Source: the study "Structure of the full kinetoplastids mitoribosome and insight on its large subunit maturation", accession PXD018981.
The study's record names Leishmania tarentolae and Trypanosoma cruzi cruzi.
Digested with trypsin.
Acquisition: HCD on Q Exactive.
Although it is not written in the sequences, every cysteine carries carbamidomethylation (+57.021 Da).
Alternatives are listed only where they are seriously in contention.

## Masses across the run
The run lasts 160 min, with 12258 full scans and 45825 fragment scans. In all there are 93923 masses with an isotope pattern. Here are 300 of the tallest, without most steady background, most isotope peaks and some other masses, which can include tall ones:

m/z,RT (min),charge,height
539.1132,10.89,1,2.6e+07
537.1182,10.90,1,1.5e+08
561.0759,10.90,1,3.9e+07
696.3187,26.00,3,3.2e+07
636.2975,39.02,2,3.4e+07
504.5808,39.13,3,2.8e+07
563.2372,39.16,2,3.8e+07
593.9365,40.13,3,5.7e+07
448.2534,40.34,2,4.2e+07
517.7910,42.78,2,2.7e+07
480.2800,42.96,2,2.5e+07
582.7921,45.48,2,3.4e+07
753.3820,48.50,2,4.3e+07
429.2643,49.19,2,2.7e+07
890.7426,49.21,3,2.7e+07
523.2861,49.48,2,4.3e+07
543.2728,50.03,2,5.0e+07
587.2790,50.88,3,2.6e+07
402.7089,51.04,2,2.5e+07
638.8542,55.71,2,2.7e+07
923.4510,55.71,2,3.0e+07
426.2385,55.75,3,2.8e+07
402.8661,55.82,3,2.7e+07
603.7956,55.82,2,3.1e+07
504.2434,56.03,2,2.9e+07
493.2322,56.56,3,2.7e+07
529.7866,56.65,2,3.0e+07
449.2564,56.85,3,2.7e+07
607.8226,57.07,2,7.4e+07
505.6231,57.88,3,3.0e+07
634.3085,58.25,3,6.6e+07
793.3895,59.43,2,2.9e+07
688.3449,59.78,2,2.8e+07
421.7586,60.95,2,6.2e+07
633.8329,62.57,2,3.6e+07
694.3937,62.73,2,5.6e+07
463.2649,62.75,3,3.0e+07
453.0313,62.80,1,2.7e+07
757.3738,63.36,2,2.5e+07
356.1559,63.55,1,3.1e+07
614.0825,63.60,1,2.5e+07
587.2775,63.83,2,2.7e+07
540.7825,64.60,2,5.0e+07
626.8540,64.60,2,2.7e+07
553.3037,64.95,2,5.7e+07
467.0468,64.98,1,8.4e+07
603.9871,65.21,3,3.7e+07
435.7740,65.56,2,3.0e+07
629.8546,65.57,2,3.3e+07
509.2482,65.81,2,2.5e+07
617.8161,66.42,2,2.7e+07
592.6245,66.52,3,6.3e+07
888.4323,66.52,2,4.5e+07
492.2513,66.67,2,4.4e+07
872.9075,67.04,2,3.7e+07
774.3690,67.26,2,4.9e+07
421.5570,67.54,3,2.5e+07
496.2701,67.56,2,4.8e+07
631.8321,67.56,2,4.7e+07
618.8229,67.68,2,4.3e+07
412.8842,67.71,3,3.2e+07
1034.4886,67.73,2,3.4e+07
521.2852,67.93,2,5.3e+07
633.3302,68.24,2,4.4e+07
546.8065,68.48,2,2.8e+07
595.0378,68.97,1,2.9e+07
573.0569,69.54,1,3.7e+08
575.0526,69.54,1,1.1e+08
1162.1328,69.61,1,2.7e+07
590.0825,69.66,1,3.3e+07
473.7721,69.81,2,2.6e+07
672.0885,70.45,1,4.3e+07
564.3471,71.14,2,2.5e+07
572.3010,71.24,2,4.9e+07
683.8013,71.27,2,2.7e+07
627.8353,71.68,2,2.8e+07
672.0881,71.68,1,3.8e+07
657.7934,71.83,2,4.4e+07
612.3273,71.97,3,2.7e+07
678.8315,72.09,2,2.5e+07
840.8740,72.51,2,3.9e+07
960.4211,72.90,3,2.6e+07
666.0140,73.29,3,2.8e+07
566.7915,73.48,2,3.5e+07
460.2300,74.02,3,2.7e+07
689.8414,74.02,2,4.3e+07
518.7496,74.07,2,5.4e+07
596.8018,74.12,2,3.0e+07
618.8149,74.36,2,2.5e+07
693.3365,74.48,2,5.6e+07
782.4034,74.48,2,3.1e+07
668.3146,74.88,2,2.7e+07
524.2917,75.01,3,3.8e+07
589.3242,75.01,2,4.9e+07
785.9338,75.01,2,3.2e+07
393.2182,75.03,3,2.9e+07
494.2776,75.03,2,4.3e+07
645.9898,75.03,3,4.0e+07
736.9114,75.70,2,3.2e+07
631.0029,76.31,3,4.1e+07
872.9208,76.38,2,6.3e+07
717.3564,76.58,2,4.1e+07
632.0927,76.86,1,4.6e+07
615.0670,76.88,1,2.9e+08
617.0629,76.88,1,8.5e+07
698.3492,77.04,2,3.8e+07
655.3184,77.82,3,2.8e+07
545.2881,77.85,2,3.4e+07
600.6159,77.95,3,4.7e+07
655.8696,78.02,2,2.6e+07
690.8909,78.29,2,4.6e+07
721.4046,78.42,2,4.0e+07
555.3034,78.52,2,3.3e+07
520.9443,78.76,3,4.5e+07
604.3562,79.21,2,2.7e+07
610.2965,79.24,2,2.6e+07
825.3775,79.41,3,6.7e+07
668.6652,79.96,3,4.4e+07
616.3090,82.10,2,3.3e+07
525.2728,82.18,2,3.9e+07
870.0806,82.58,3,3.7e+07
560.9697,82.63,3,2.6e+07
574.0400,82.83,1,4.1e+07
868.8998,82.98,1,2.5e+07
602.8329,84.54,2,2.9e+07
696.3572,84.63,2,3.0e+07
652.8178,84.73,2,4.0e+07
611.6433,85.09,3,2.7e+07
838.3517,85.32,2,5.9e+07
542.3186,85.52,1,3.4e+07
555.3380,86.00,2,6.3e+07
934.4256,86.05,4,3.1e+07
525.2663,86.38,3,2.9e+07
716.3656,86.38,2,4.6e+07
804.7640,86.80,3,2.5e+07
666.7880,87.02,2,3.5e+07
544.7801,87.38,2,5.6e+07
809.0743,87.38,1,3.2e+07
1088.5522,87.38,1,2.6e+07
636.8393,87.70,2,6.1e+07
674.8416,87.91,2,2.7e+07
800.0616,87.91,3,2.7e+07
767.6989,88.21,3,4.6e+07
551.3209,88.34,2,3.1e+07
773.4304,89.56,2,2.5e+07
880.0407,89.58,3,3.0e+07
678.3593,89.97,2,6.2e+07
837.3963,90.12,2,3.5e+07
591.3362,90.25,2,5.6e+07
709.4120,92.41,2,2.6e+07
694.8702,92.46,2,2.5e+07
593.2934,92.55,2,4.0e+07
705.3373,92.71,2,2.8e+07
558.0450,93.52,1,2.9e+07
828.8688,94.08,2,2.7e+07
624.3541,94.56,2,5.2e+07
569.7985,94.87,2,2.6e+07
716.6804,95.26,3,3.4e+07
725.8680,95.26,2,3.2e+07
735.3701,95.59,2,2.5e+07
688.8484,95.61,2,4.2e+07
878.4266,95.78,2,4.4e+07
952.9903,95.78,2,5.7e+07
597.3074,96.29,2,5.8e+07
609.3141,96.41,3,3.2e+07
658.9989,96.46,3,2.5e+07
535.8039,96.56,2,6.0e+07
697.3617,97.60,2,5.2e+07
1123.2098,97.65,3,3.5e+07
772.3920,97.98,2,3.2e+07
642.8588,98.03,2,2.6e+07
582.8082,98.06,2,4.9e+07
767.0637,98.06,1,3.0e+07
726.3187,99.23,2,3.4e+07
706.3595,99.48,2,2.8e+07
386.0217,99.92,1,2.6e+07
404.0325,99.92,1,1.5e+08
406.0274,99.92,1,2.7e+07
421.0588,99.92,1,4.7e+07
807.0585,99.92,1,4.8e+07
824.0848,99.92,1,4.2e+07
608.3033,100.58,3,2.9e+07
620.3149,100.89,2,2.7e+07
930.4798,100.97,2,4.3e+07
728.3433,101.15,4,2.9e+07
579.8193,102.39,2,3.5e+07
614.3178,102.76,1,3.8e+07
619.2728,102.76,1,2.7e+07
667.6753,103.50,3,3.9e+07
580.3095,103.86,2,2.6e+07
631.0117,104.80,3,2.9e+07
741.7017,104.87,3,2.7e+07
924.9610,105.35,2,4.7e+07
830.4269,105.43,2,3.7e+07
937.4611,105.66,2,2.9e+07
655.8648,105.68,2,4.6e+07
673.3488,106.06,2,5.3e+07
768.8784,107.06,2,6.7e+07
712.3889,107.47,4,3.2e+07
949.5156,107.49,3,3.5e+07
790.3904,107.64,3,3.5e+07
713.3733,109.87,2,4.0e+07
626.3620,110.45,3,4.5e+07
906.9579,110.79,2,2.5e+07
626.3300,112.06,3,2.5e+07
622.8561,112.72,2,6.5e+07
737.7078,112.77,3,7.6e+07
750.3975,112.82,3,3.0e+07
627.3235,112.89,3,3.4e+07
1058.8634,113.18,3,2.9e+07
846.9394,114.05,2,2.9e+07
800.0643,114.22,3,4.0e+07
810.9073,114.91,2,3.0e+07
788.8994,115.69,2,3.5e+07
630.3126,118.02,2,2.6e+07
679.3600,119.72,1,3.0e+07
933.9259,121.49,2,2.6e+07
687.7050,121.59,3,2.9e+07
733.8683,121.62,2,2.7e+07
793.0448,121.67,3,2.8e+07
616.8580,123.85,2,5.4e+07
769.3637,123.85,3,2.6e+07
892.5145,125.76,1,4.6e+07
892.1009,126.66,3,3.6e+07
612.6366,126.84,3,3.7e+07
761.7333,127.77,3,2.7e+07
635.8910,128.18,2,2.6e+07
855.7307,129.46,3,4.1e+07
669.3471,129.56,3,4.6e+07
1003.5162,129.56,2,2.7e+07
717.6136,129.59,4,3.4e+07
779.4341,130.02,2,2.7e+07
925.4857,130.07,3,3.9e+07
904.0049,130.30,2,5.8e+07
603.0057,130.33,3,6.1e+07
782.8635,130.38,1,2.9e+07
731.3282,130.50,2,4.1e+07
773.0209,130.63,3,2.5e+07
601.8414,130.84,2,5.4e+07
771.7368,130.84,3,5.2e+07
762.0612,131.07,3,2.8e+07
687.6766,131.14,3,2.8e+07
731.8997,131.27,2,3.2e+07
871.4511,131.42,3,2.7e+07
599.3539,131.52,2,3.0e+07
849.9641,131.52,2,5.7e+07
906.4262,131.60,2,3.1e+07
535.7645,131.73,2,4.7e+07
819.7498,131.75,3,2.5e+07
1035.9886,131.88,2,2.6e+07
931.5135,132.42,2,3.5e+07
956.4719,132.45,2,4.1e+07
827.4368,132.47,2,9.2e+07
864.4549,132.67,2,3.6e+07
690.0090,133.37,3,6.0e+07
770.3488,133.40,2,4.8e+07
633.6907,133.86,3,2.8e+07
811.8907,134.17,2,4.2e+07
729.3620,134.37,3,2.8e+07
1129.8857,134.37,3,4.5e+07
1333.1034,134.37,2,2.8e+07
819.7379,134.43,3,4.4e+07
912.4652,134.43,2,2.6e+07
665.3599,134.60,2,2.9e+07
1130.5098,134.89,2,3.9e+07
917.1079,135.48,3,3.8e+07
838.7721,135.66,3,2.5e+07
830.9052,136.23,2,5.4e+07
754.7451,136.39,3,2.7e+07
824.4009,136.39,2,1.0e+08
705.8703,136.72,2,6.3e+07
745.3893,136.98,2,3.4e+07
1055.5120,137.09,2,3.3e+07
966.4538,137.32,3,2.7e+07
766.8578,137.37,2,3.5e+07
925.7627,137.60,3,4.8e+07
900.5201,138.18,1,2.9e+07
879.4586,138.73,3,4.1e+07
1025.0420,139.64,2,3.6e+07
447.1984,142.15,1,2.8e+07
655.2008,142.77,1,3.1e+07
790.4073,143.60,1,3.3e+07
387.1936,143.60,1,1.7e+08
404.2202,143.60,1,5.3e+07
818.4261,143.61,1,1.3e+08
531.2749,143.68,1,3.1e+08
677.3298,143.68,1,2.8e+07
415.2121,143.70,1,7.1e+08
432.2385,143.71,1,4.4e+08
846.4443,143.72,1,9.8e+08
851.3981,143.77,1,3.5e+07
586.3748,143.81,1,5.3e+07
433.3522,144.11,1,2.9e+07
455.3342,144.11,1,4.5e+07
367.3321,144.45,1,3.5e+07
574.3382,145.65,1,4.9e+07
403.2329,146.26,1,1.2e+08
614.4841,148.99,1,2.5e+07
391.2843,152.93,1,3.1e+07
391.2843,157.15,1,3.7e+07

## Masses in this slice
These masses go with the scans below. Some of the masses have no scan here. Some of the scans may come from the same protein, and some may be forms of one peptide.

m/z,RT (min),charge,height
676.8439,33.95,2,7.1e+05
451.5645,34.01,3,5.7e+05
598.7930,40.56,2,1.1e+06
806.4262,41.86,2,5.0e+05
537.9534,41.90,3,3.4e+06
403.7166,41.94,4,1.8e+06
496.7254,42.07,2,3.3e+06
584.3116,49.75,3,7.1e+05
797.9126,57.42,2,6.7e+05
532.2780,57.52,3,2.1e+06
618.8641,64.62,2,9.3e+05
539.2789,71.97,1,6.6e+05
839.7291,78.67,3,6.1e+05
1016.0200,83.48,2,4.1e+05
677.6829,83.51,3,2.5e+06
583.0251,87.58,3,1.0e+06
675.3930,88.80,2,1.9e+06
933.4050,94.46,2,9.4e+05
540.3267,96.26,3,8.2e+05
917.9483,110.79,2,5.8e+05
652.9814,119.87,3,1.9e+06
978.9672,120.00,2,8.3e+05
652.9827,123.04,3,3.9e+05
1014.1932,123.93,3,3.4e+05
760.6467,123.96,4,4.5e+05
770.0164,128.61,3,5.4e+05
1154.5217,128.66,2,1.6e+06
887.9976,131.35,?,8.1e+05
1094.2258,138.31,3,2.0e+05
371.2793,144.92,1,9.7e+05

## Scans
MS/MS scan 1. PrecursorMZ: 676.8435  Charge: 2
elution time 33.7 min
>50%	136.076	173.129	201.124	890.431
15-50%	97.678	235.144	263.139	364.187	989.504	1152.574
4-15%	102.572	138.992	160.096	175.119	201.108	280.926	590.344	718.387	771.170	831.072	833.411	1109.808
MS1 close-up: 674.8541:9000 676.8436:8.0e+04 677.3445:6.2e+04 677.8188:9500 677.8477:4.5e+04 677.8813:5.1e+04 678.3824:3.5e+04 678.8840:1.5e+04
Annotation:
m/z 173.13: a2
m/z 890.43: y8
m/z 201.12: b2
m/z 136.08: imm(Y)
m/z 1152.57: y10
m/z 235.14: internal VY-CO
m/z 364.19: b3
m/z 989.50: y9
m/z 263.14: internal VY
m/z 175.12: y1
m/z 833.41: y7
m/z 718.39: y6
Top candidate: TVYVGDEAQSKR [firm, 99%]

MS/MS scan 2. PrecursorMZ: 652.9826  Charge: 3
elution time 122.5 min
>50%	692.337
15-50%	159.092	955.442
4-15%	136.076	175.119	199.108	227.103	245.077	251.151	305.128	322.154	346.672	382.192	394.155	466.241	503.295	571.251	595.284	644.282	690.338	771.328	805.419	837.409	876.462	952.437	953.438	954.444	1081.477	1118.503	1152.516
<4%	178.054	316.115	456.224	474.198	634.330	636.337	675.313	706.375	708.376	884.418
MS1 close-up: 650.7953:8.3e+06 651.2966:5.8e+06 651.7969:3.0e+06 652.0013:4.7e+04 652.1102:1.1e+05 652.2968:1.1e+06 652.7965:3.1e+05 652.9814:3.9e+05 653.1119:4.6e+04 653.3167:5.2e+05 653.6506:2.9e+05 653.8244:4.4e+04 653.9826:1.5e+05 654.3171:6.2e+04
Annotation:
m/z 692.34: y6
m/z 466.24: y4
m/z 1152.52: b11
m/z 245.08: internal DE
m/z 595.28: y5
m/z 953.44: b9 isotope
m/z 571.25: internal PPGGFD
m/z 346.67: y6²⁺
m/z 805.42: y7
m/z 382.19: b3
m/z 952.44: b9
m/z 690.34: b7
m/z 251.15: b2
m/z 837.41: b8
m/z 175.12: y1
m/z 199.11: internal PE-CO
m/z 876.46: y8
m/z 1081.48: b10
m/z 227.10: internal PE
m/z 316.12: internal DEA
m/z 474.20: internal PGGFD
m/z 456.22: internal PPGGF
m/z 675.31: y6-NH3
Top candidate: LHMPPGGFDEALPESFGR [firm, 99%]

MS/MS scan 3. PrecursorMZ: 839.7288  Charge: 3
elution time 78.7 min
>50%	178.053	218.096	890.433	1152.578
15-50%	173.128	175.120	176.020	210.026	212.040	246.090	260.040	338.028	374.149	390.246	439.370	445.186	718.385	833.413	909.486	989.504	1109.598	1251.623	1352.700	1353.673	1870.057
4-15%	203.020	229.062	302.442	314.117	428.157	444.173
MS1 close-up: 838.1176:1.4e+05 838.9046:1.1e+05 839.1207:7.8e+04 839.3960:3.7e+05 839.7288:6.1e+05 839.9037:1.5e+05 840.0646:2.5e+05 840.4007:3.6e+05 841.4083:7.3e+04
Annotation:
m/z 890.43: y8
m/z 1152.58: y10
m/z 218.10: a2
m/z 374.15: b3
m/z 989.50: y9
m/z 445.19: b4
m/z 175.12: y1
m/z 1352.70: y12
m/z 718.39: y6
m/z 246.09: b2
m/z 1251.62: y11
m/z 833.41: y7
m/z 390.25: y3
m/z 444.17: internal DEAQ
m/z 229.06: b2-NH3
m/z 428.16: b4-NH3
Top candidate: NMQAMMGSANKTVYVGDEAQSKR at M+1 [firm, 98%]

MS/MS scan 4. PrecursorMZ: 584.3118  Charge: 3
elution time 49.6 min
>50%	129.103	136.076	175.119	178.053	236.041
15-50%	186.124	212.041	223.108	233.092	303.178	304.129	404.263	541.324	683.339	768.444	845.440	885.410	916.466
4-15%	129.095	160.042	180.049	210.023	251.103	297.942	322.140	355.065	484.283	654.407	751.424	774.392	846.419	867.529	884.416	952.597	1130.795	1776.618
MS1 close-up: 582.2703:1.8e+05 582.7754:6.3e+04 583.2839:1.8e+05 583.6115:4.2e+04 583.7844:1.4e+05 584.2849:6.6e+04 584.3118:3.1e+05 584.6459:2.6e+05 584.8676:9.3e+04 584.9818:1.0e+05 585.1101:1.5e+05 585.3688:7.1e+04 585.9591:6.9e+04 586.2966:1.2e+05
Annotation:
m/z 175.12: y1
m/z 541.32: y4
m/z 768.44: y6
m/z 404.26: y3
m/z 683.34: b7
m/z 751.42: y6-NH3
m/z 884.42: b9
m/z 654.41: y5
Top candidate: [-17.0265]-QSGKGELSNVNLHTKR [good, 90%]

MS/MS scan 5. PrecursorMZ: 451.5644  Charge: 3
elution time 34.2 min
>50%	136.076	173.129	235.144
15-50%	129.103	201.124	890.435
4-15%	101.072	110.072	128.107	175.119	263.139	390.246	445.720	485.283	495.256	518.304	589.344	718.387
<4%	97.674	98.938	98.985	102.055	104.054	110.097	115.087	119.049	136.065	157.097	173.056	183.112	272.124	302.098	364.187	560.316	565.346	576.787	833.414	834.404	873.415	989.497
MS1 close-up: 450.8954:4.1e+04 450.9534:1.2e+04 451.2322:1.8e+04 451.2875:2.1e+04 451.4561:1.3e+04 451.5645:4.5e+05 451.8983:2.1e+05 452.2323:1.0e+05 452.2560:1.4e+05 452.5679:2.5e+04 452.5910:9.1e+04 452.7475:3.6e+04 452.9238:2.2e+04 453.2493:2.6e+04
Same neutral mass as scan 1, at another charge and at about the same time. Recurring here: that scan's b2, b3, y1, y6, y7, y8 and y9.
Annotation:
m/z 173.13: a2
m/z 136.08: imm(Y)
m/z 235.14: internal VY-CO
m/z 890.44: y8
m/z 129.10: internal VG-CO
m/z 201.12: b2
m/z 101.07: imm(Q)
m/z 263.14: internal VY
m/z 175.12: y1
m/z 718.39: y6
m/z 589.34: y5
m/z 445.72: y8²⁺
m/z 495.26: y9²⁺
m/z 518.30: y4
m/z 390.25: y3
m/z 576.79: y10²⁺
m/z 989.50: y9
m/z 833.41: y7
m/z 302.10: internal GDE
m/z 102.06: imm(E)
m/z 364.19: b3
m/z 873.42: y8-NH3
m/z 173.06: internal GD
m/z 157.10: internal VG
m/z 272.12: internal VGD
m/z 183.11: b2-H2O
Top candidate: TVYVGDEAQSKR [firm, 99%]

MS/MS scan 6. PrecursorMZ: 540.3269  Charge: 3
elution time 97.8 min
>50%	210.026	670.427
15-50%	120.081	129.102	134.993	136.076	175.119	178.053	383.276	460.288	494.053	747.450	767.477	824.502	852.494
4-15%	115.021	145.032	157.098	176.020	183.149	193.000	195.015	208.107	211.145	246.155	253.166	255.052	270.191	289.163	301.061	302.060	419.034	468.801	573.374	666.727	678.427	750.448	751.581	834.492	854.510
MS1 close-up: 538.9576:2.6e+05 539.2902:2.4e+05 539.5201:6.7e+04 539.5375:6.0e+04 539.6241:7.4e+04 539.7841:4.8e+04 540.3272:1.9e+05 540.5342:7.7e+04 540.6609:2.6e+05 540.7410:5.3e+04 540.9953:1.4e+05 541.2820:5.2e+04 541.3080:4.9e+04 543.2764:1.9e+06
Annotation:
m/z 670.43: y6
m/z 767.48: y7
m/z 175.12: y1
m/z 852.49: b8
m/z 460.29: y4
m/z 383.28: b3
m/z 824.50: a8
m/z 747.45: b7-H2O
m/z 211.15: internal LP
m/z 183.15: internal LP-CO
m/z 270.19: b2
m/z 854.51: y8
m/z 253.17: b2-NH3
m/z 573.37: y5
m/z 678.43: b6
m/z 750.45: y7-NH3
m/z 246.16: y2
Top candidate: LRLPPTSSPPLTLAR [firm, 99%]

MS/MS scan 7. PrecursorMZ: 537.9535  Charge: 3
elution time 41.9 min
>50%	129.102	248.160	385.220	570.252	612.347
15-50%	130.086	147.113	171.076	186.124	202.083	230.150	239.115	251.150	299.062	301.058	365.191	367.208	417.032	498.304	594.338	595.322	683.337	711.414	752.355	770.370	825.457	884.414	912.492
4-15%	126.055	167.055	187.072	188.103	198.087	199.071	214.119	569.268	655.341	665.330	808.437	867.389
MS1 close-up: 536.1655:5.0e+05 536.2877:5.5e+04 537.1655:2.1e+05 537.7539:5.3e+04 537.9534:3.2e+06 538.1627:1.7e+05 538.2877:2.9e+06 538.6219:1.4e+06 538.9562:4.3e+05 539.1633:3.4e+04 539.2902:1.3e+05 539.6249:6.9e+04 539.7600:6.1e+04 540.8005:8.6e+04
Annotation:
m/z 612.35: y5
m/z 129.10: y1-H2O
m/z 385.22: y3
m/z 570.25: b6-NH3
m/z 248.16: y2
m/z 711.41: y6
m/z 683.34: b7-NH3
m/z 825.46: y7
m/z 186.12: internal GK
m/z 498.30: y4
m/z 912.49: y8
m/z 884.41: b9-NH3
m/z 239.12: internal HT
m/z 367.21: y3-H2O
m/z 147.11: y1
m/z 595.32: y5-NH3
m/z 202.08: internal SN
m/z 365.19: internal NLH
m/z 594.34: y5-H2O
m/z 130.09: y1-NH3
m/z 770.37: b8-NH3
m/z 251.15: internal LH
m/z 230.15: y2-H2O
m/z 569.27: b6-H2O
m/z 187.07: internal GE
m/z 199.07: b2-NH3
m/z 214.12: internal NV
m/z 198.09: b2-H2O
m/z 808.44: y7-NH3
m/z 188.10: a2
Top candidate: QSGKGELSNVNLHTK [firm, 99%]

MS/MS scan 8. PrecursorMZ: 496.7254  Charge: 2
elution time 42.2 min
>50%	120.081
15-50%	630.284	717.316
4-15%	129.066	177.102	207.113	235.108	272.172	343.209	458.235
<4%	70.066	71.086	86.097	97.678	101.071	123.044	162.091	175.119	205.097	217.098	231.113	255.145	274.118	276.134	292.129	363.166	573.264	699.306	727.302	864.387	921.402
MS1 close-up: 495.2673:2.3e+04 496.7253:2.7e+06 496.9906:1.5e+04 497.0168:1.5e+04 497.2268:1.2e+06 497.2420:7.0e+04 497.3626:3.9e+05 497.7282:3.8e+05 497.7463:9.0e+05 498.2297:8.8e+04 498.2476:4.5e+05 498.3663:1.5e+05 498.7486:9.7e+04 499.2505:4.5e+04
Annotation:
m/z 120.08: imm(F)
m/z 717.32: y7
m/z 630.28: y6
m/z 343.21: y3
m/z 458.24: y4
m/z 177.10: internal GF-CO
m/z 129.07: b2
m/z 235.11: internal FS
m/z 207.11: internal FS-CO
m/z 272.17: y2
m/z 255.15: y2-NH3
m/z 276.13: b3
m/z 205.10: internal GF
m/z 175.12: y1
m/z 101.07: a2
m/z 573.26: y5
m/z 864.39: y8
m/z 921.40: y9
m/z 363.17: b4
m/z 699.31: y7-H2O
m/z 217.10: internal FS-H2O
m/z 292.13: internal GFS
m/z 274.12: internal GFS-H2O
m/z 70.07: imm(P)
Top candidate: AGFSGDDAPR [firm, 99%]

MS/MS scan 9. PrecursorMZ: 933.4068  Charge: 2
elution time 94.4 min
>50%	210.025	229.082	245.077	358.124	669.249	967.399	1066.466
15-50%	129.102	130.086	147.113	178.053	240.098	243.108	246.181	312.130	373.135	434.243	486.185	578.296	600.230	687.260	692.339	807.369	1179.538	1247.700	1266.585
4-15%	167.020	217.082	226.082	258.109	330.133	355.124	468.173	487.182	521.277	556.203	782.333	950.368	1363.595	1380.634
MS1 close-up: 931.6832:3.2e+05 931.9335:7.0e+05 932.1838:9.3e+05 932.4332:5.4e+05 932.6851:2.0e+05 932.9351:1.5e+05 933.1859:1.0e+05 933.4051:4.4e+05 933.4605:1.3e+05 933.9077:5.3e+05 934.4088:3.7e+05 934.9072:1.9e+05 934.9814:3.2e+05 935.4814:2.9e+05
Annotation:
m/z 1066.47: y10
m/z 245.08: internal DE
m/z 967.40: y9
m/z 669.25: b6-H2O
m/z 358.12: b3
m/z 229.08: b2
m/z 687.26: b6
m/z 1179.54: y11
m/z 147.11: y1
m/z 1266.59: y12
m/z 692.34: y7
m/z 486.19: b4
m/z 129.10: y1-H2O
m/z 807.37: y8
m/z 578.30: y6
m/z 373.14: internal DEQ
m/z 240.10: internal EQ-H2O
m/z 243.11: internal QN
m/z 130.09: y1-NH3
m/z 246.18: y2
m/z 434.24: y4
m/z 600.23: b5
m/z 1363.60: y13-NH3
m/z 782.33: b7-H2O
m/z 258.11: internal EQ
m/z 1380.63: y13
m/z 217.08: internal DE-CO
m/z 521.28: y5
m/z 950.37: y9-NH3
m/z 355.12: internal DEQ-H2O
m/z 330.13: a3
m/z 487.18: internal DEQN
m/z 468.17: b4-H2O
Top candidate: [+42.0106]-ADEQNSIVCDNGSGMVK [firm, 99%]

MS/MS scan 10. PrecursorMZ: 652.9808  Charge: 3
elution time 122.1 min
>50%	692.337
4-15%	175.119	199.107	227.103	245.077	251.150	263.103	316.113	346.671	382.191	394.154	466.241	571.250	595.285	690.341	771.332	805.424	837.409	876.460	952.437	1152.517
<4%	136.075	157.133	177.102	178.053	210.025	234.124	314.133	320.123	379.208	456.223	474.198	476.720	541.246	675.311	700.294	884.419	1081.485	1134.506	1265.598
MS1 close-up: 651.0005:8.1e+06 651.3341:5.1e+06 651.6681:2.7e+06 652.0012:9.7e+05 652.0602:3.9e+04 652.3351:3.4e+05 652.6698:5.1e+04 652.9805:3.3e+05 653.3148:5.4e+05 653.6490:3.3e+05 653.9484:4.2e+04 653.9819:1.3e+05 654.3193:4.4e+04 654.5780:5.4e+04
Same precursor as scan 2 and at about the same time. Recurring here: scan 2's b11, y1, y4, y5, y6, y6²⁺, y7 and y8.
Annotation:
m/z 692.34: y6
m/z 466.24: y4
m/z 1152.52: b11
m/z 382.19: b3
m/z 245.08: internal DE
m/z 251.15: b2
m/z 690.34: b7
m/z 805.42: y7
m/z 571.25: internal PPGGFD
m/z 346.67: y6²⁺
m/z 952.44: b9
m/z 876.46: y8
m/z 595.29: y5
m/z 837.41: b8
m/z 227.10: internal PE
m/z 316.11: internal DEA
m/z 199.11: internal PE-CO
m/z 175.12: y1
m/z 263.10: internal FD
m/z 1081.49: b10
m/z 1265.60: b12
m/z 675.31: y6-NH3
m/z 379.21: y3
m/z 541.25: b10²⁺
m/z 476.72: b9²⁺
m/z 474.20: internal PGGFD
m/z 456.22: internal PPGGF
m/z 314.13: internal PES
m/z 320.12: internal GFD
m/z 1134.51: b11-H2O
Top candidate: LHMPPGGFDEALPESFGR [firm, 99%]

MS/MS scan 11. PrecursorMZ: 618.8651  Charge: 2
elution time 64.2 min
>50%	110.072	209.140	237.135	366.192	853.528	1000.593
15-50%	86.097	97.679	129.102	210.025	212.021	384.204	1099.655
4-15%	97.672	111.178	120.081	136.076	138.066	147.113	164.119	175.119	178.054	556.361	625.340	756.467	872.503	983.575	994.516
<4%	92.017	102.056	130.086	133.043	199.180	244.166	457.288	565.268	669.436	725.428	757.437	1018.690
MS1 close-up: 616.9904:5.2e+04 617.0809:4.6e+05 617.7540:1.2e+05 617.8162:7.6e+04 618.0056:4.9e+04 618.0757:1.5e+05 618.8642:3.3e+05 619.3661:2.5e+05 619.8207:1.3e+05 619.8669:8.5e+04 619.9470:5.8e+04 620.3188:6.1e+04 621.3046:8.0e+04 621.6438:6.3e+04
Annotation:
m/z 209.14: a2
m/z 237.14: b2
m/z 110.07: imm(H)
m/z 1000.59: y9
m/z 366.19: b3-H2O
m/z 853.53: y8
m/z 129.10: y1-H2O
m/z 384.20: b3
m/z 86.10: imm(L/I)
m/z 1099.66: y10
m/z 120.08: imm(F)
m/z 147.11: y1
m/z 556.36: y5
m/z 756.47: y7
m/z 983.58: y9-NH3
m/z 457.29: y4
m/z 130.09: y1-NH3
m/z 669.44: y6
m/z 244.17: y2
Top candidate: HVFPSIVGRPK [firm, 99%]

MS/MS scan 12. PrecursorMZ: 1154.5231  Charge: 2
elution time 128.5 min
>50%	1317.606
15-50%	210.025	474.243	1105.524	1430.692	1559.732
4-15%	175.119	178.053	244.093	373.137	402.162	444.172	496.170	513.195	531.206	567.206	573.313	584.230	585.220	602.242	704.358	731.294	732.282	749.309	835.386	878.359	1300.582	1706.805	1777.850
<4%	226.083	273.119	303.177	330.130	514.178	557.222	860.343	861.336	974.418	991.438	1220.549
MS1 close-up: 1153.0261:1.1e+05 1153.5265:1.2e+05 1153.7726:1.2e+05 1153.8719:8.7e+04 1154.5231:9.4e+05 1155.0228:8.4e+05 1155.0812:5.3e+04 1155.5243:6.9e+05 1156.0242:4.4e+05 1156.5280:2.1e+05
Annotation:
m/z 1317.61: y12
m/z 474.24: y4
m/z 1430.69: y13
m/z 1559.73: y14
m/z 1105.52: y10
m/z 1706.81: y15
m/z 573.31: y5
m/z 835.39: y7
m/z 602.24: b6
m/z 878.36: b8
m/z 704.36: y6
m/z 1777.85: y16
m/z 244.09: internal NE
m/z 373.14: internal NEE
m/z 402.16: b4
m/z 584.23: b6-H2O
m/z 175.12: y1
m/z 749.31: b7
m/z 731.29: b7-H2O
m/z 444.17: internal ANEE
m/z 513.20: b5-H2O
m/z 531.21: b5
m/z 1300.58: y12-NH3
m/z 732.28: b7-NH3
m/z 585.22: b6-NH3
m/z 991.44: b9
m/z 273.12: b3
m/z 861.34: b8-NH3
m/z 1220.55: y11
m/z 330.13: internal EEA
m/z 974.42: b9-NH3
m/z 303.18: y2
m/z 860.34: b8-H2O
m/z 226.08: internal NE-H2O
m/z 514.18: b5-NH3
Top candidate: SANEEAFELPDGNVMMVGNQR [firm, 99%]

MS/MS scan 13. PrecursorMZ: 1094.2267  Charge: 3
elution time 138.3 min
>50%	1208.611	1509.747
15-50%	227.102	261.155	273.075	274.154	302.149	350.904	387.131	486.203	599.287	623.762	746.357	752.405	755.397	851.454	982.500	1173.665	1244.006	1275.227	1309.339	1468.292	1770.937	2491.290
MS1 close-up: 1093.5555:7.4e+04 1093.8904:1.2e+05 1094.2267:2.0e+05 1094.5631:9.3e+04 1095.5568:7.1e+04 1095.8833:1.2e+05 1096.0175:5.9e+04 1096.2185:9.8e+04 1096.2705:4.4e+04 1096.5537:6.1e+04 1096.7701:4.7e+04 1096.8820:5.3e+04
Annotation:
m/z 1509.75: y13
m/z 1208.61: y10
m/z 599.29: b5
m/z 752.41: y6
m/z 486.20: b4
m/z 387.13: b3
m/z 227.10: internal PE
m/z 746.36: b6
m/z 302.15: internal PGF
m/z 851.45: y7
m/z 261.16: y2
m/z 982.50: y8
Top candidate: CPEVLFKPSLIGLDEAPGFPEMVYQSINK at M+2 [good, 90%]

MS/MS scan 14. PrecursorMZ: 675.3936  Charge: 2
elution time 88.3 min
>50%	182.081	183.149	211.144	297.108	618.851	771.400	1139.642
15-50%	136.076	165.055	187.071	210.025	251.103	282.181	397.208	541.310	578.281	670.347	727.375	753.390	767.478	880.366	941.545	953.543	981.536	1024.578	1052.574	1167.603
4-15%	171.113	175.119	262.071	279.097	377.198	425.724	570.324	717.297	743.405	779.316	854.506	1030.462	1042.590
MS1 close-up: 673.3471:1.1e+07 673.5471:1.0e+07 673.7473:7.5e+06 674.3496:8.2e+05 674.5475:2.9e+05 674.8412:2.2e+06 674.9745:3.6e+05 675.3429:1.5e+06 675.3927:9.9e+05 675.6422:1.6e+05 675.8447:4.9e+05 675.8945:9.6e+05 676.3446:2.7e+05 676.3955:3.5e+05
Against scan 6, the neutral mass is about 269.19 Da lighter. Recurring here: scan 6's y1, y7 and y8.
Annotation:
m/z 1139.64: y11
m/z 183.15: a2
m/z 618.85: y12²⁺
m/z 211.14: b2
m/z 767.48: y7
m/z 1024.58: y10-H2O
m/z 941.55: y9
m/z 570.32: y11²⁺
m/z 1042.59: y10
m/z 175.12: y1
m/z 854.51: y8
Top candidate: LPPTSSPPLTLAR [firm, 99%]
Probably co-isolated: VRDAVETPIADY/2 at m/z 674.84, with y1 182.08, y2 297.11, b5 541.31, y5 578.28, b7 771.40, b9 981.54, b10 1052.57, b11 1167.60

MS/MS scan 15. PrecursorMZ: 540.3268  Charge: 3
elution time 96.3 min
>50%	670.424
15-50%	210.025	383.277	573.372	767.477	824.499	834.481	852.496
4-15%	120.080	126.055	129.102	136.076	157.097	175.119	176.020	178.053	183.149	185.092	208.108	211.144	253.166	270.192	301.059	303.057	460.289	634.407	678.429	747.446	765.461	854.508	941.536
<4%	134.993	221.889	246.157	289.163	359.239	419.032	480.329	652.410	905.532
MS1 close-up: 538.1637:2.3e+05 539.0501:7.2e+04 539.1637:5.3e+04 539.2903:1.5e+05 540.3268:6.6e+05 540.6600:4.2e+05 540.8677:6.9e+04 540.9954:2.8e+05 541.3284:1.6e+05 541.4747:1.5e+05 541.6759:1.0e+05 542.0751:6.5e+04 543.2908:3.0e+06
The same precursor as scan 6, but 2 min earlier. Shared peaks include that scan's b8, y1, y2, y4, y5, y6, y7 and y8.
Annotation:
m/z 670.42: y6
m/z 767.48: y7
m/z 852.50: b8
m/z 824.50: a8
m/z 383.28: b3
m/z 834.48: b8-H2O
m/z 573.37: y5
m/z 678.43: b6
m/z 460.29: y4
m/z 175.12: y1
m/z 747.45: b7-H2O
m/z 183.15: internal LP-CO
m/z 157.10: internal SP-CO
m/z 765.46: b7
m/z 253.17: b2-NH3
m/z 270.19: b2
m/z 941.54: y9
m/z 211.14: internal LP
m/z 185.09: internal SP
m/z 854.51: y8
m/z 359.24: y3
m/z 652.41: y6-H2O
m/z 480.33: b4
m/z 246.16: y2
Top candidate: LRLPPTSSPPLTLAR [firm, 99%]

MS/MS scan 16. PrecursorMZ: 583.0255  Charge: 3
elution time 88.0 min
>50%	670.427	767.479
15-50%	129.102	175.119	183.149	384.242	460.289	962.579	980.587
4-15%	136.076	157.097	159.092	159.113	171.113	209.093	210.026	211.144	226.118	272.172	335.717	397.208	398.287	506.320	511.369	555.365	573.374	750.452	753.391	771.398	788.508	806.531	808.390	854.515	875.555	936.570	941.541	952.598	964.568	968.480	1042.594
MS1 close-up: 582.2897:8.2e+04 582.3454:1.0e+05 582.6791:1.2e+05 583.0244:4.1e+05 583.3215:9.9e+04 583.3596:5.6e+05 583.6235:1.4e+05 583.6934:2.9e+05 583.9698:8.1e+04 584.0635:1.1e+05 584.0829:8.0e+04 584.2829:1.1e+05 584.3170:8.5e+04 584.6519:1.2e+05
Relative to scan 6, this peptide measures about 128.10 Da heavier. Recurring here: that scan's y1, y4, y5, y6, y7 and y8. Moved by the same mass: that scan's b2 to 398.29 (b3 here), b3 to 511.37 (b4 here), b6 to 806.53 (b7 here), b8 to 980.59 (b9 here).
Annotation:
m/z 670.43: y6
m/z 767.48: y7
m/z 175.12: y1
m/z 384.24: y7²⁺
m/z 962.58: b9-H2O
m/z 460.29: y4
m/z 980.59: b9
m/z 183.15: internal LP-CO
m/z 952.60: a9
m/z 854.52: y8
m/z 941.54: y9
m/z 573.37: y5
m/z 211.14: internal LP
m/z 1042.59: y10
m/z 875.56: b8-H2O
m/z 335.72: y6²⁺
m/z 555.37: y5-H2O
m/z 398.29: b3
m/z 750.45: y7-NH3
m/z 806.53: b7
m/z 788.51: b7-H2O
m/z 511.37: b4
Top candidate: KLRLPPTSSPPLTLAR [firm, 99%]

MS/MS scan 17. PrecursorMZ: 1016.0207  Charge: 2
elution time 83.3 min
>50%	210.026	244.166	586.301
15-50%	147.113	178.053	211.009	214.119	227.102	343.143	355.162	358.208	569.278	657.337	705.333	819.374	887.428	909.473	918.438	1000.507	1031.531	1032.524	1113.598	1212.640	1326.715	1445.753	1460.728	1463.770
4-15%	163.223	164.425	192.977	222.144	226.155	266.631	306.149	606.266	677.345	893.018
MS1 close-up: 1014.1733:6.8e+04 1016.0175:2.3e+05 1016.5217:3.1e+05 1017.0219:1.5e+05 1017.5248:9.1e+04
Annotation:
m/z 586.30: y5
m/z 244.17: y2
m/z 355.16: internal PEQ
m/z 1000.51: y9
m/z 343.14: internal PMN
m/z 214.12: b2
m/z 1113.60: y10
m/z 657.34: y6
m/z 887.43: y8
m/z 1463.77: y13
m/z 1326.72: y12
m/z 705.33: b6
m/z 569.28: y5-NH3
m/z 358.21: y3
m/z 918.44: b8
m/z 909.47: y16²⁺
m/z 1445.75: b13
m/z 819.37: b7
m/z 1031.53: b9
m/z 227.10: internal PE
m/z 147.11: y1
m/z 226.16: y2-H2O
m/z 606.27: internal PEQHN
Top candidate: VNPEQHNVLLTEAPMNPK [firm, 99%]

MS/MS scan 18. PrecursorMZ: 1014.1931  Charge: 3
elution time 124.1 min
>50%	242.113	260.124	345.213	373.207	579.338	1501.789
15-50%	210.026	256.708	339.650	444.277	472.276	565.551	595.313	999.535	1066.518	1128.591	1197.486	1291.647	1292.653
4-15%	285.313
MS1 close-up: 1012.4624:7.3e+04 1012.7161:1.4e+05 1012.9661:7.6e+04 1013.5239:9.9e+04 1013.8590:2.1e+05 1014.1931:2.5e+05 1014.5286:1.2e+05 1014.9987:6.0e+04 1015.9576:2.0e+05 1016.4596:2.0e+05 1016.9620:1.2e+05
Annotation:
m/z 1501.79: y13
m/z 242.11: b3-H2O
m/z 345.21: a4
m/z 260.12: b3
m/z 373.21: b4
m/z 579.34: y5
m/z 999.54: y9
m/z 1292.65: y11 isotope
m/z 1291.65: y11
m/z 1128.59: y10
m/z 472.28: b5
Top candidate: TTGIVLDAGDGVTHTVPIYEGYSLPHAVR at M+2 [good, 90%]

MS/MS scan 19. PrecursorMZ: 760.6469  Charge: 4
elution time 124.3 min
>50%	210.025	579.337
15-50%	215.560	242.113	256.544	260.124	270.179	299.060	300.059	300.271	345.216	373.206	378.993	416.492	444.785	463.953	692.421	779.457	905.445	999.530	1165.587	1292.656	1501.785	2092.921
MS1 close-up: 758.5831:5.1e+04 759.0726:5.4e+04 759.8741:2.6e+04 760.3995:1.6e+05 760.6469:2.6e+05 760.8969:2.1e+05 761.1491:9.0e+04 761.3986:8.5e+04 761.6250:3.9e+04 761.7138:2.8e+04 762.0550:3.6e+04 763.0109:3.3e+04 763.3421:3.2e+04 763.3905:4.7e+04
Annotation:
m/z 579.34: y5
m/z 999.53: y9
m/z 779.46: y7
m/z 242.11: b3-H2O
m/z 260.12: b3
m/z 692.42: y6
m/z 1501.79: y13
m/z 345.22: a4
m/z 373.21: b4
Top candidate: TTGIVLDAGDGVTHTVPIYEGYSLPHAVR at M+1 [good, 90%]

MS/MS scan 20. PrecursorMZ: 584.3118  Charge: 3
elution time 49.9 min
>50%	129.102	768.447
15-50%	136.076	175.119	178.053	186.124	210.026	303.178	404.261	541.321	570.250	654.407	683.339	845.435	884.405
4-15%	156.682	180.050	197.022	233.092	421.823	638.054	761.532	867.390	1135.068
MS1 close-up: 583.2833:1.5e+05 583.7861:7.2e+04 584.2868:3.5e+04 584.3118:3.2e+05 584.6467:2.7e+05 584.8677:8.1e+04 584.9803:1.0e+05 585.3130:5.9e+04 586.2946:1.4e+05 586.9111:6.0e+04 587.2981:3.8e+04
Same precursor as scan 4 and at about the same time. Recurring here: that scan's b7, b9, y1, y3, y4, y5 and y6.
Annotation:
m/z 768.45: y6
m/z 175.12: y1
m/z 541.32: y4
m/z 884.41: b9
m/z 186.12: internal GK
m/z 404.26: y3
m/z 570.25: b6
m/z 683.34: b7
m/z 654.41: y5
m/z 867.39: b9-NH3
Top candidate: [-17.0265]-QSGKGELSNVNLHTKR [firm, 99%]

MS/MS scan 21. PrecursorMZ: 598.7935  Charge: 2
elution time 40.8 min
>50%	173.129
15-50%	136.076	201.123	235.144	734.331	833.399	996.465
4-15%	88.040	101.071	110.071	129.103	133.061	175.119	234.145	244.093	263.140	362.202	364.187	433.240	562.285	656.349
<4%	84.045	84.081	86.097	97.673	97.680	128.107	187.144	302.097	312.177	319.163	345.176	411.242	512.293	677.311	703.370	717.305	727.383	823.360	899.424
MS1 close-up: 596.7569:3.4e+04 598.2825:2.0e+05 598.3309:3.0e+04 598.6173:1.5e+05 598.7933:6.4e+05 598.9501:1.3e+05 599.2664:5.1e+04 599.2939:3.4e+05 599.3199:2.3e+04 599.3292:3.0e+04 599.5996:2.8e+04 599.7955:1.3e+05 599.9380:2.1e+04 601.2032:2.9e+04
Relative to scan 5, the neutral mass is about 156.10 Da lighter. The peaks in common include scan 5's b2 and b3. Moved by the same mass: that scan's y3 to 234.15 (y2 here), y4 to 362.20 (y3 here), y5 to 433.24 (y4 here), y6 to 562.29 (y5 here), y7 to 677.31 (y6 here).
Annotation:
m/z 173.13: a2
m/z 201.12: b2
m/z 136.08: imm(Y)
m/z 734.33: y7
m/z 235.14: internal VY-CO
m/z 996.47: y9
m/z 833.40: y8
m/z 364.19: b3
m/z 101.07: imm(Q)
m/z 263.14: internal VY
m/z 433.24: y4
m/z 129.10: y1-H2O
m/z 562.29: y5
m/z 88.04: imm(D)
m/z 234.15: y2
m/z 362.20: y3
m/z 345.18: y3-NH3
m/z 84.08: imm(K-NH3)
m/z 84.05: imm(E-H2O)
m/z 677.31: y6
m/z 717.31: y7-NH3
m/z 302.10: internal GDE
Top candidate: TVYVGDEAQSK [firm, 99%]

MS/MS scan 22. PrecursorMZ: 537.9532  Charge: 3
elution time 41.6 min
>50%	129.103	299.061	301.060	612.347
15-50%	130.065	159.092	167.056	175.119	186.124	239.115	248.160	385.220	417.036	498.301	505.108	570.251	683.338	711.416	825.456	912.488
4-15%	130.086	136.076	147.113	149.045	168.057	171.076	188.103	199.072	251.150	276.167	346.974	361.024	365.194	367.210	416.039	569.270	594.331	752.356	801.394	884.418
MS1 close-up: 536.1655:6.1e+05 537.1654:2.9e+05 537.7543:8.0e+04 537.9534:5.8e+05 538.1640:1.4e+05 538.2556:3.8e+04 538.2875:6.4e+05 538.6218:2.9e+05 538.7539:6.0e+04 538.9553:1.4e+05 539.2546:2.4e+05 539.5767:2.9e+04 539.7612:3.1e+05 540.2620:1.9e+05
Same precursor as scan 7 and at about the same time. Shared peaks include that scan's y1, y2, y3, y4, y5, y6, y7 and y8.
Annotation:
m/z 612.35: y5
m/z 129.10: y1-H2O
m/z 570.25: b6-NH3
m/z 385.22: y3
m/z 248.16: y2
m/z 711.42: y6
m/z 683.34: b7-NH3
m/z 912.49: y8
m/z 498.30: y4
m/z 825.46: y7
m/z 239.12: internal HT
m/z 186.12: internal GK
m/z 884.42: b9-NH3
m/z 367.21: y3-H2O
m/z 147.11: y1
m/z 130.09: y1-NH3
m/z 569.27: b6-H2O
m/z 365.19: internal NLH
m/z 251.15: internal LH
m/z 199.07: b2-NH3
m/z 188.10: a2
m/z 594.33: y5-H2O
Top candidate: QSGKGELSNVNLHTK [firm, 99%]

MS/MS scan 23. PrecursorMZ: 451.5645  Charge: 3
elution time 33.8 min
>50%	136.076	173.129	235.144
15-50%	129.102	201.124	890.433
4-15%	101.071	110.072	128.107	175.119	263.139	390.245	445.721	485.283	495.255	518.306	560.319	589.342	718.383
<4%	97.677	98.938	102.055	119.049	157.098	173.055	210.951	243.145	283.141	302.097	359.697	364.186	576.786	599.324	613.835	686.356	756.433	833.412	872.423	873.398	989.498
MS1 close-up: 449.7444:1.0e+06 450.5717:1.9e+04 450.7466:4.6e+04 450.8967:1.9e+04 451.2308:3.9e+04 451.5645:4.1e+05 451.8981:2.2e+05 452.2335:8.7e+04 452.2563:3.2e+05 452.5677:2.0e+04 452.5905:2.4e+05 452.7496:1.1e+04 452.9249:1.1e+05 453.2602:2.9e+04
Same precursor as scan 5 and at about the same time. Shared peaks include scan 5's y5, y6, y7, y8, y8²⁺, y9, y9²⁺ and y10²⁺.
Annotation:
m/z 173.13: a2
m/z 136.08: imm(Y)
m/z 235.14: internal VY-CO
m/z 890.43: y8
m/z 129.10: internal VG-CO
m/z 201.12: b2
m/z 101.07: imm(Q)
m/z 175.12: y1
m/z 263.14: internal VY
m/z 589.34: y5
m/z 718.38: y6
m/z 445.72: y8²⁺
m/z 495.26: y9²⁺
m/z 518.31: y4
m/z 390.25: y3
m/z 833.41: y7
m/z 989.50: y9
m/z 102.06: imm(E)
m/z 302.10: internal GDE
m/z 576.79: y10²⁺
m/z 364.19: b3
m/z 173.06: internal GD
m/z 872.42: y8-H2O
m/z 157.10: internal VG
m/z 359.70: y6²⁺
Top candidate: TVYVGDEAQSKR [firm, 99%]
Probably co-isolated: KSRPSLSNPNVR/3 at m/z 452.26, with y4 485.28, y5 599.32, y6 686.36, b7 756.43

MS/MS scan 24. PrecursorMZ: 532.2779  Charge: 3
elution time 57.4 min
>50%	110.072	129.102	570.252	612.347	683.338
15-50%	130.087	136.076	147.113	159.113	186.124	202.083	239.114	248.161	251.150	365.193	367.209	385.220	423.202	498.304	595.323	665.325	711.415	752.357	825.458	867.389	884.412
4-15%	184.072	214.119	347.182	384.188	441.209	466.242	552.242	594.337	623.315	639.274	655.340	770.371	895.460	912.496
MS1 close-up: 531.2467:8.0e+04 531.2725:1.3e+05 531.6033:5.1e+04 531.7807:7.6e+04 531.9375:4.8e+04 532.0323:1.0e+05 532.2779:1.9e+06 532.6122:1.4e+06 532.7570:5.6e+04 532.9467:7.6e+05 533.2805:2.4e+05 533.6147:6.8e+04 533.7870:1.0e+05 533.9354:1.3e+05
Against scan 22, the neutral mass is about 17.03 Da lighter. Recurring here: scan 22's y1, y2, y3, y4, y5, y6, y7 and y8.
Annotation:
m/z 570.25: b6
m/z 110.07: imm(H)
m/z 612.35: y5
m/z 129.10: y1-H2O
m/z 683.34: b7
m/z 385.22: y3
m/z 186.12: internal GK
m/z 884.41: b9
m/z 711.42: y6
m/z 248.16: y2
m/z 498.30: y4
m/z 367.21: y3-H2O
m/z 147.11: y1
m/z 239.11: internal HT
m/z 752.36: b8-H2O
m/z 130.09: y1-NH3
m/z 365.19: internal NLH
m/z 202.08: internal SN
m/z 867.39: b9-NH3
m/z 595.32: y5-NH3
m/z 251.15: internal LH
m/z 665.33: b7-H2O
m/z 825.46: y7
m/z 423.20: b5-H2O
m/z 594.34: y5-H2O
m/z 655.34: a7
m/z 770.37: b8
m/z 441.21: b5
m/z 912.50: y8
m/z 384.19: b4
m/z 466.24: internal NLHT
m/z 214.12: internal NV
m/z 552.24: b6-H2O
m/z 184.07: internal SN-H2O
m/z 895.46: y8-NH3
Top candidate: [-17.0265]-QSGKGELSNVNLHTK [firm, 99%]

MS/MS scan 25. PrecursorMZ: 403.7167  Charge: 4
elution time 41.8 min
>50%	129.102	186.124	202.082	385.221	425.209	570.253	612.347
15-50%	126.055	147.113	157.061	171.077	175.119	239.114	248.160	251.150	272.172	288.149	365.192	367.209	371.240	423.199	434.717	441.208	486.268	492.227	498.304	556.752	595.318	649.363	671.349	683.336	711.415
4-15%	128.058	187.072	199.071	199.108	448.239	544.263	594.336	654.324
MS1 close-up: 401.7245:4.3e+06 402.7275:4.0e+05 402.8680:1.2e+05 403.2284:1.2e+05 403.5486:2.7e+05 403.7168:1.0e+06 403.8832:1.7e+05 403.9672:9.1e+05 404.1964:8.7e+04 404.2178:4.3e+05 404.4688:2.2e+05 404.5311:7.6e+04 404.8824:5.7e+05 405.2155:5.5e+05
The same neutral mass as scan 22, in a different charge state and at about the same time. Recurring here: scan 22's y1, y2, y3, y4, y5 and y6.
Annotation:
m/z 129.10: y1-H2O
m/z 612.35: y5
m/z 570.25: b6-NH3
m/z 385.22: y3
m/z 248.16: y2
m/z 498.30: y4
m/z 595.32: y5-NH3
m/z 367.21: y3-H2O
m/z 711.42: y6
m/z 441.21: b5-NH3
m/z 683.34: b7-NH3
m/z 365.19: internal NLH
m/z 147.11: y1
m/z 594.34: y5-H2O
m/z 199.07: b2-NH3
m/z 448.24: y8-NH3²⁺
Top candidate: QSGKGELSNVNLHTK [good, 90%]

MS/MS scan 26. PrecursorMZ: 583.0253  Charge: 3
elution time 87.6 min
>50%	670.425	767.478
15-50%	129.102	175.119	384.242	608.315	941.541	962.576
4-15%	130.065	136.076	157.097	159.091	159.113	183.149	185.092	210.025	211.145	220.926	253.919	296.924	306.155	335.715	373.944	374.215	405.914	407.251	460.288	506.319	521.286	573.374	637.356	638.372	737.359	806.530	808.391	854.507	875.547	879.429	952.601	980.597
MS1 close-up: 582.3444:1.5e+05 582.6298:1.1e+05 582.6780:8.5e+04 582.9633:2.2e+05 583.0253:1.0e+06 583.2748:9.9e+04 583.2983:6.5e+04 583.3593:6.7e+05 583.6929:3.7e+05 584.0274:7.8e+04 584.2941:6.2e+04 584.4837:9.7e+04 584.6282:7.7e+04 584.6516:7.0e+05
Same precursor as scan 16 and at about the same time. The peaks in common include that scan's y4, y5, y6, y6²⁺, y7, y7²⁺, y8 and y9.
Annotation:
m/z 670.43: y6
m/z 767.48: y7
m/z 962.58: b9-H2O
m/z 384.24: y7²⁺
m/z 175.12: y1
m/z 941.54: y9
m/z 980.60: b9
m/z 854.51: y8
m/z 952.60: a9
m/z 460.29: y4
m/z 573.37: y5
m/z 157.10: internal SP-CO
m/z 335.72: y6²⁺
m/z 875.55: b8-H2O
m/z 183.15: internal LP-CO
m/z 185.09: internal SP
m/z 211.15: internal LP
m/z 806.53: b7
Top candidate: KLRLPPTSSPPLTLAR [good, 90%]

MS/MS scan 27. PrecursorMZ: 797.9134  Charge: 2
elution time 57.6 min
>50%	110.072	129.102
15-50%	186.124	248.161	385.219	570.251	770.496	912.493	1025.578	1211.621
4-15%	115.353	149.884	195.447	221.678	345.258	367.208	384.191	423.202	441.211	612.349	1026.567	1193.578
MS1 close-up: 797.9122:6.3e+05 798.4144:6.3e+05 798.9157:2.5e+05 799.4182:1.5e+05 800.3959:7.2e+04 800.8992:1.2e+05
Same neutral mass as scan 24, at another charge and at about the same time. Shared peaks include that scan's b4, b5, b6, y2, y3, y5 and y8.
Annotation:
m/z 129.10: y1-H2O
m/z 110.07: imm(H)
m/z 248.16: y2
m/z 385.22: y3
m/z 912.49: y8
m/z 186.12: internal GK
m/z 570.25: b6
m/z 1211.62: y11
m/z 1025.58: y9
m/z 423.20: b5-H2O
m/z 384.19: b4
m/z 1193.58: b12-NH3
m/z 367.21: y3-H2O
m/z 612.35: y5
m/z 441.21: b5
Top candidate: [-17.0265]-QSGKGELSNVNLHTK [firm, 99%]

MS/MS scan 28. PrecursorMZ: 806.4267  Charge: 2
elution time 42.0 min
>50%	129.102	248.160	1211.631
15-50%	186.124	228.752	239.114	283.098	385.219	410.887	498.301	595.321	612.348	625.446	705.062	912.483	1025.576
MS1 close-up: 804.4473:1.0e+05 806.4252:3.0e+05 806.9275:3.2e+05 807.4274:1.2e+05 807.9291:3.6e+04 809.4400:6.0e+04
Same neutral mass as scan 7, in a different charge state and at about the same time. The peaks in common include that scan's y2, y3, y4, y5 and y8.
Annotation:
m/z 129.10: y1-H2O
m/z 1211.63: y11
m/z 248.16: y2
m/z 385.22: y3
m/z 912.48: y8
m/z 186.12: internal GK
m/z 239.11: internal HT
m/z 1025.58: y9
m/z 612.35: y5
m/z 498.30: y4
m/z 595.32: y5-NH3
Top candidate: QSGKGELSNVNLHTK [firm, 99%]

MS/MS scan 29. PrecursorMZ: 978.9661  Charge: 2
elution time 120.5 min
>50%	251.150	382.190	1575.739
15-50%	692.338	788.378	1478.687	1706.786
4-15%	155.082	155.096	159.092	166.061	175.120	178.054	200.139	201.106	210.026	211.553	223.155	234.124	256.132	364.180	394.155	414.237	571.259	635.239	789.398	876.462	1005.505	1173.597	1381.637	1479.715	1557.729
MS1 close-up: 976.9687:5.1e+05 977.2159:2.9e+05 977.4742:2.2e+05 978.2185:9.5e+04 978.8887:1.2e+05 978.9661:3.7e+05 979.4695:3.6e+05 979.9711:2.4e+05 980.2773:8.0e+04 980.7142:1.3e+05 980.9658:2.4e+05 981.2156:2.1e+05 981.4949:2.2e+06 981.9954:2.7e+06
The same neutral mass as scan 10, in a different charge state, but 2 min earlier. The peaks in common include scan 10's b2, b3, y1, y6 and y8.
Annotation:
m/z 251.15: b2
m/z 382.19: b3
m/z 1575.74: y15
m/z 788.38: y15²⁺
m/z 1478.69: y14
m/z 1706.79: y16
m/z 692.34: y6
m/z 1381.64: y13
m/z 1005.51: y9
m/z 364.18: b3-H2O
m/z 155.08: internal PG
m/z 223.16: a2
m/z 1557.73: y15-H2O
m/z 876.46: y8
m/z 175.12: y1
Top candidate: LHMPPGGFDEALPESFGR [good, 90%]

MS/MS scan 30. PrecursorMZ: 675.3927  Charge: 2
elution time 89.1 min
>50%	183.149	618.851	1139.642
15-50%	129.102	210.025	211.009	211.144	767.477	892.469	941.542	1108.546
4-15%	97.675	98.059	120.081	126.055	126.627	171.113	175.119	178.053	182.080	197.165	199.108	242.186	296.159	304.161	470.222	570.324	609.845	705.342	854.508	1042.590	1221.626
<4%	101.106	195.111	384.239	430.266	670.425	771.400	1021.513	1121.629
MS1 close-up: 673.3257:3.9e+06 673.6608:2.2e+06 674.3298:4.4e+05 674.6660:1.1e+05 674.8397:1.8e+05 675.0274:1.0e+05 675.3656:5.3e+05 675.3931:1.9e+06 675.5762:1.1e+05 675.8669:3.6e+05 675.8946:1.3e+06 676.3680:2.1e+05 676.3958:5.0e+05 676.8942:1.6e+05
Same precursor as scan 14. Recurring here: that scan's y1, y7, y8, y9, y10, y11, y11²⁺ and y12²⁺.
Annotation:
m/z 1139.64: y11
m/z 618.85: y12²⁺
m/z 183.15: a2
m/z 211.14: b2
m/z 767.48: y7
m/z 941.54: y9
m/z 854.51: y8
m/z 1042.59: y10
m/z 175.12: y1
m/z 171.11: internal PT-CO
m/z 570.32: y11²⁺
m/z 199.11: internal PT
m/z 609.85: y12-H2O²⁺
m/z 470.22: internal PPTSS
m/z 296.16: internal PPT
m/z 1121.63: y11-H2O
m/z 670.43: y6
m/z 384.24: y7²⁺
m/z 195.11: internal PP
Top candidate: LPPTSSPPLTLAR [firm, 99%]
Probably co-isolated: KISEPVTCLFR/2 at m/z 675.37, with b2 242.19, y7 892.47, y8 1021.51, y9 1108.55, y10 1221.63

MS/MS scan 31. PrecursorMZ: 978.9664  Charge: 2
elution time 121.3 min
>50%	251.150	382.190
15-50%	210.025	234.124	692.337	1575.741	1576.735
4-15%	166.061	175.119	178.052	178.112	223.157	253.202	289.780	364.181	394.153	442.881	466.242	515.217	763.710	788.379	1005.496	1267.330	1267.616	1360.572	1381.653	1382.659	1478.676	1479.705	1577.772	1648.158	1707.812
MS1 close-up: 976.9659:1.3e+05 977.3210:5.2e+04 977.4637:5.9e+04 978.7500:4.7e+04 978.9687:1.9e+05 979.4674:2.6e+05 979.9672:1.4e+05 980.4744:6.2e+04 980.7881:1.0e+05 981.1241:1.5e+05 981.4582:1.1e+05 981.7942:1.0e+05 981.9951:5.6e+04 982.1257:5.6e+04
Same precursor as scan 29. Recurring here: that scan's b3, y1, y6, y9, y13, y14, y15 and y15²⁺.
Annotation:
m/z 251.15: b2
m/z 382.19: b3
m/z 1576.74: y15 isotope
m/z 1575.74: y15
m/z 692.34: y6
m/z 788.38: y15²⁺
m/z 1005.50: y9
m/z 364.18: b3-H2O
m/z 1478.68: y14
m/z 223.16: a2
m/z 1382.66: y13 isotope
m/z 1381.65: y13
m/z 466.24: y4
m/z 175.12: y1
Top candidate: LHMPPGGFDEALPESFGR [firm, 99%]

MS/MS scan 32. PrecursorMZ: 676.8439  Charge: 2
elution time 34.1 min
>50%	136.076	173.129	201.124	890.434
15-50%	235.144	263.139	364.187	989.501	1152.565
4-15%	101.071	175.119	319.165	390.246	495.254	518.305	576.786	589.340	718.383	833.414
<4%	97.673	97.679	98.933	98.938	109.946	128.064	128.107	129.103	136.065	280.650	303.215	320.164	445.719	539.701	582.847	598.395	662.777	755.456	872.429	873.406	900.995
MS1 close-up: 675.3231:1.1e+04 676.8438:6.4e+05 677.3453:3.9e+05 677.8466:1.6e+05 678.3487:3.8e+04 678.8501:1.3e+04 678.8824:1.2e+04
The same precursor as scan 1 and at about the same time. Recurring here: scan 1's b2, b3, y1, y6, y7, y8, y9 and y10.
Annotation:
m/z 173.13: a2
m/z 890.43: y8
m/z 201.12: b2
m/z 136.08: imm(Y)
m/z 1152.57: y10
m/z 989.50: y9
m/z 235.14: internal VY-CO
m/z 364.19: b3
m/z 263.14: internal VY
m/z 718.38: y6
m/z 175.12: y1
m/z 833.41: y7
m/z 576.79: y10²⁺
m/z 589.34: y5
m/z 495.25: y9²⁺
m/z 101.07: imm(Q)
m/z 390.25: y3
m/z 518.31: y4
m/z 445.72: y8²⁺
m/z 872.43: y8-H2O
m/z 303.22: y2
m/z 873.41: y8-NH3
Top candidate: TVYVGDEAQSKR [firm, 99%]

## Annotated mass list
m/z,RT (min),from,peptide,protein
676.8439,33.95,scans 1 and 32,TVYVGDEAQSKR,Actin (A0A640K9C6)
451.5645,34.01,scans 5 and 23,TVYVGDEAQSKR,Actin (A0A640K9C6)
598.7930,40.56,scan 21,TVYVGDEAQSK,Actin (A0A640K9C6)
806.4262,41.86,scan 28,QSGKGELSNVNLHTK,Uncharacterized protein (A0A640KEC3)
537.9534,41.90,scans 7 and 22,QSGKGELSNVNLHTK,Uncharacterized protein (A0A640KEC3)
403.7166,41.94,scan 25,QSGKGELSNVNLHTK,Uncharacterized protein (A0A640KEC3)
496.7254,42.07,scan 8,AGFSGDDAPR,Actin (A0A640K9C6)
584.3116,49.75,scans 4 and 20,[-17.0265]-QSGKGELSNVNLHTKR,Uncharacterized protein (A0A640KEC3)
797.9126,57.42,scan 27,[-17.0265]-QSGKGELSNVNLHTK,Uncharacterized protein (A0A640KEC3)
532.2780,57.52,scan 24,[-17.0265]-QSGKGELSNVNLHTK,Uncharacterized protein (A0A640KEC3)
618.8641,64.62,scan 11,HVFPSIVGRPK,Actin (A0A640K9C6)
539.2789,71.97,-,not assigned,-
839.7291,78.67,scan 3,NMQAMMGSANKTVYVGDEAQSKR at M+1,Actin (A0A640K9C6)
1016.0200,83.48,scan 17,VNPEQHNVLLTEAPMNPK,Actin (A0A640K9C6)
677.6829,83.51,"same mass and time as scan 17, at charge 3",VNPEQHNVLLTEAPMNPK,Actin (A0A640K9C6)
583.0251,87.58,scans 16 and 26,KLRLPPTSSPPLTLAR,Uncharacterized protein (A0A640KEC3)
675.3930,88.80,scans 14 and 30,LPPTSSPPLTLAR,Uncharacterized protein (A0A640KEC3)
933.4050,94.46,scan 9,[+42.0106]-ADEQNSIVCDNGSGMVK,Actin (A0A640K9C6)
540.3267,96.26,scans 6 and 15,LRLPPTSSPPLTLAR,Uncharacterized protein (A0A640KEC3)
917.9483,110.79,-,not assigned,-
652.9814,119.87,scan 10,LHMPPGGFDEALPESFGR,Uncharacterized protein (A0A640KEC3)
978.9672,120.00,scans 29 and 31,LHMPPGGFDEALPESFGR,Uncharacterized protein (A0A640KEC3)
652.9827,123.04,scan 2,LHMPPGGFDEALPESFGR,Uncharacterized protein (A0A640KEC3)
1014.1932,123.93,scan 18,TTGIVLDAGDGVTHTVPIYEGYSLPHAVR at M+2,Actin (A0A640K9C6)
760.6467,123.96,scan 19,TTGIVLDAGDGVTHTVPIYEGYSLPHAVR at M+1,Actin (A0A640K9C6)
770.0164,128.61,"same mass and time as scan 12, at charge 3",SANEEAFELPDGNVMMVGNQR,Actin (A0A640K9C6)
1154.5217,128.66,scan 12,SANEEAFELPDGNVMMVGNQR,Actin (A0A640K9C6)
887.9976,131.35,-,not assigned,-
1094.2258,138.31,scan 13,CPEVLFKPSLIGLDEAPGFPEMVYQSINK at M+2,Actin (A0A640K9C6)
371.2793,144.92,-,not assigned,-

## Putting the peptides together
- Scans 1, 3, 5, 8, 9, 11, 12, 13, 17, 18, 19, 21, 23 and 32: 10 peptides of Actin (LtaPh_0412100, A0A640K9C6). These scans cover residues 2-62, 96-113, 148-176, 233-253 and 256-284 of its 375 residues.
- Scans 2, 4, 6, 7, 10, 14, 15, 16, 20, 22, 24, 25, 26, 27, 28, 29, 30 and 31: 6 peptides of Uncharacterized protein (LtaPh_1912651, A0A640KEC3). These scans cover residues 42-75 and 87-102 of its 915 residues.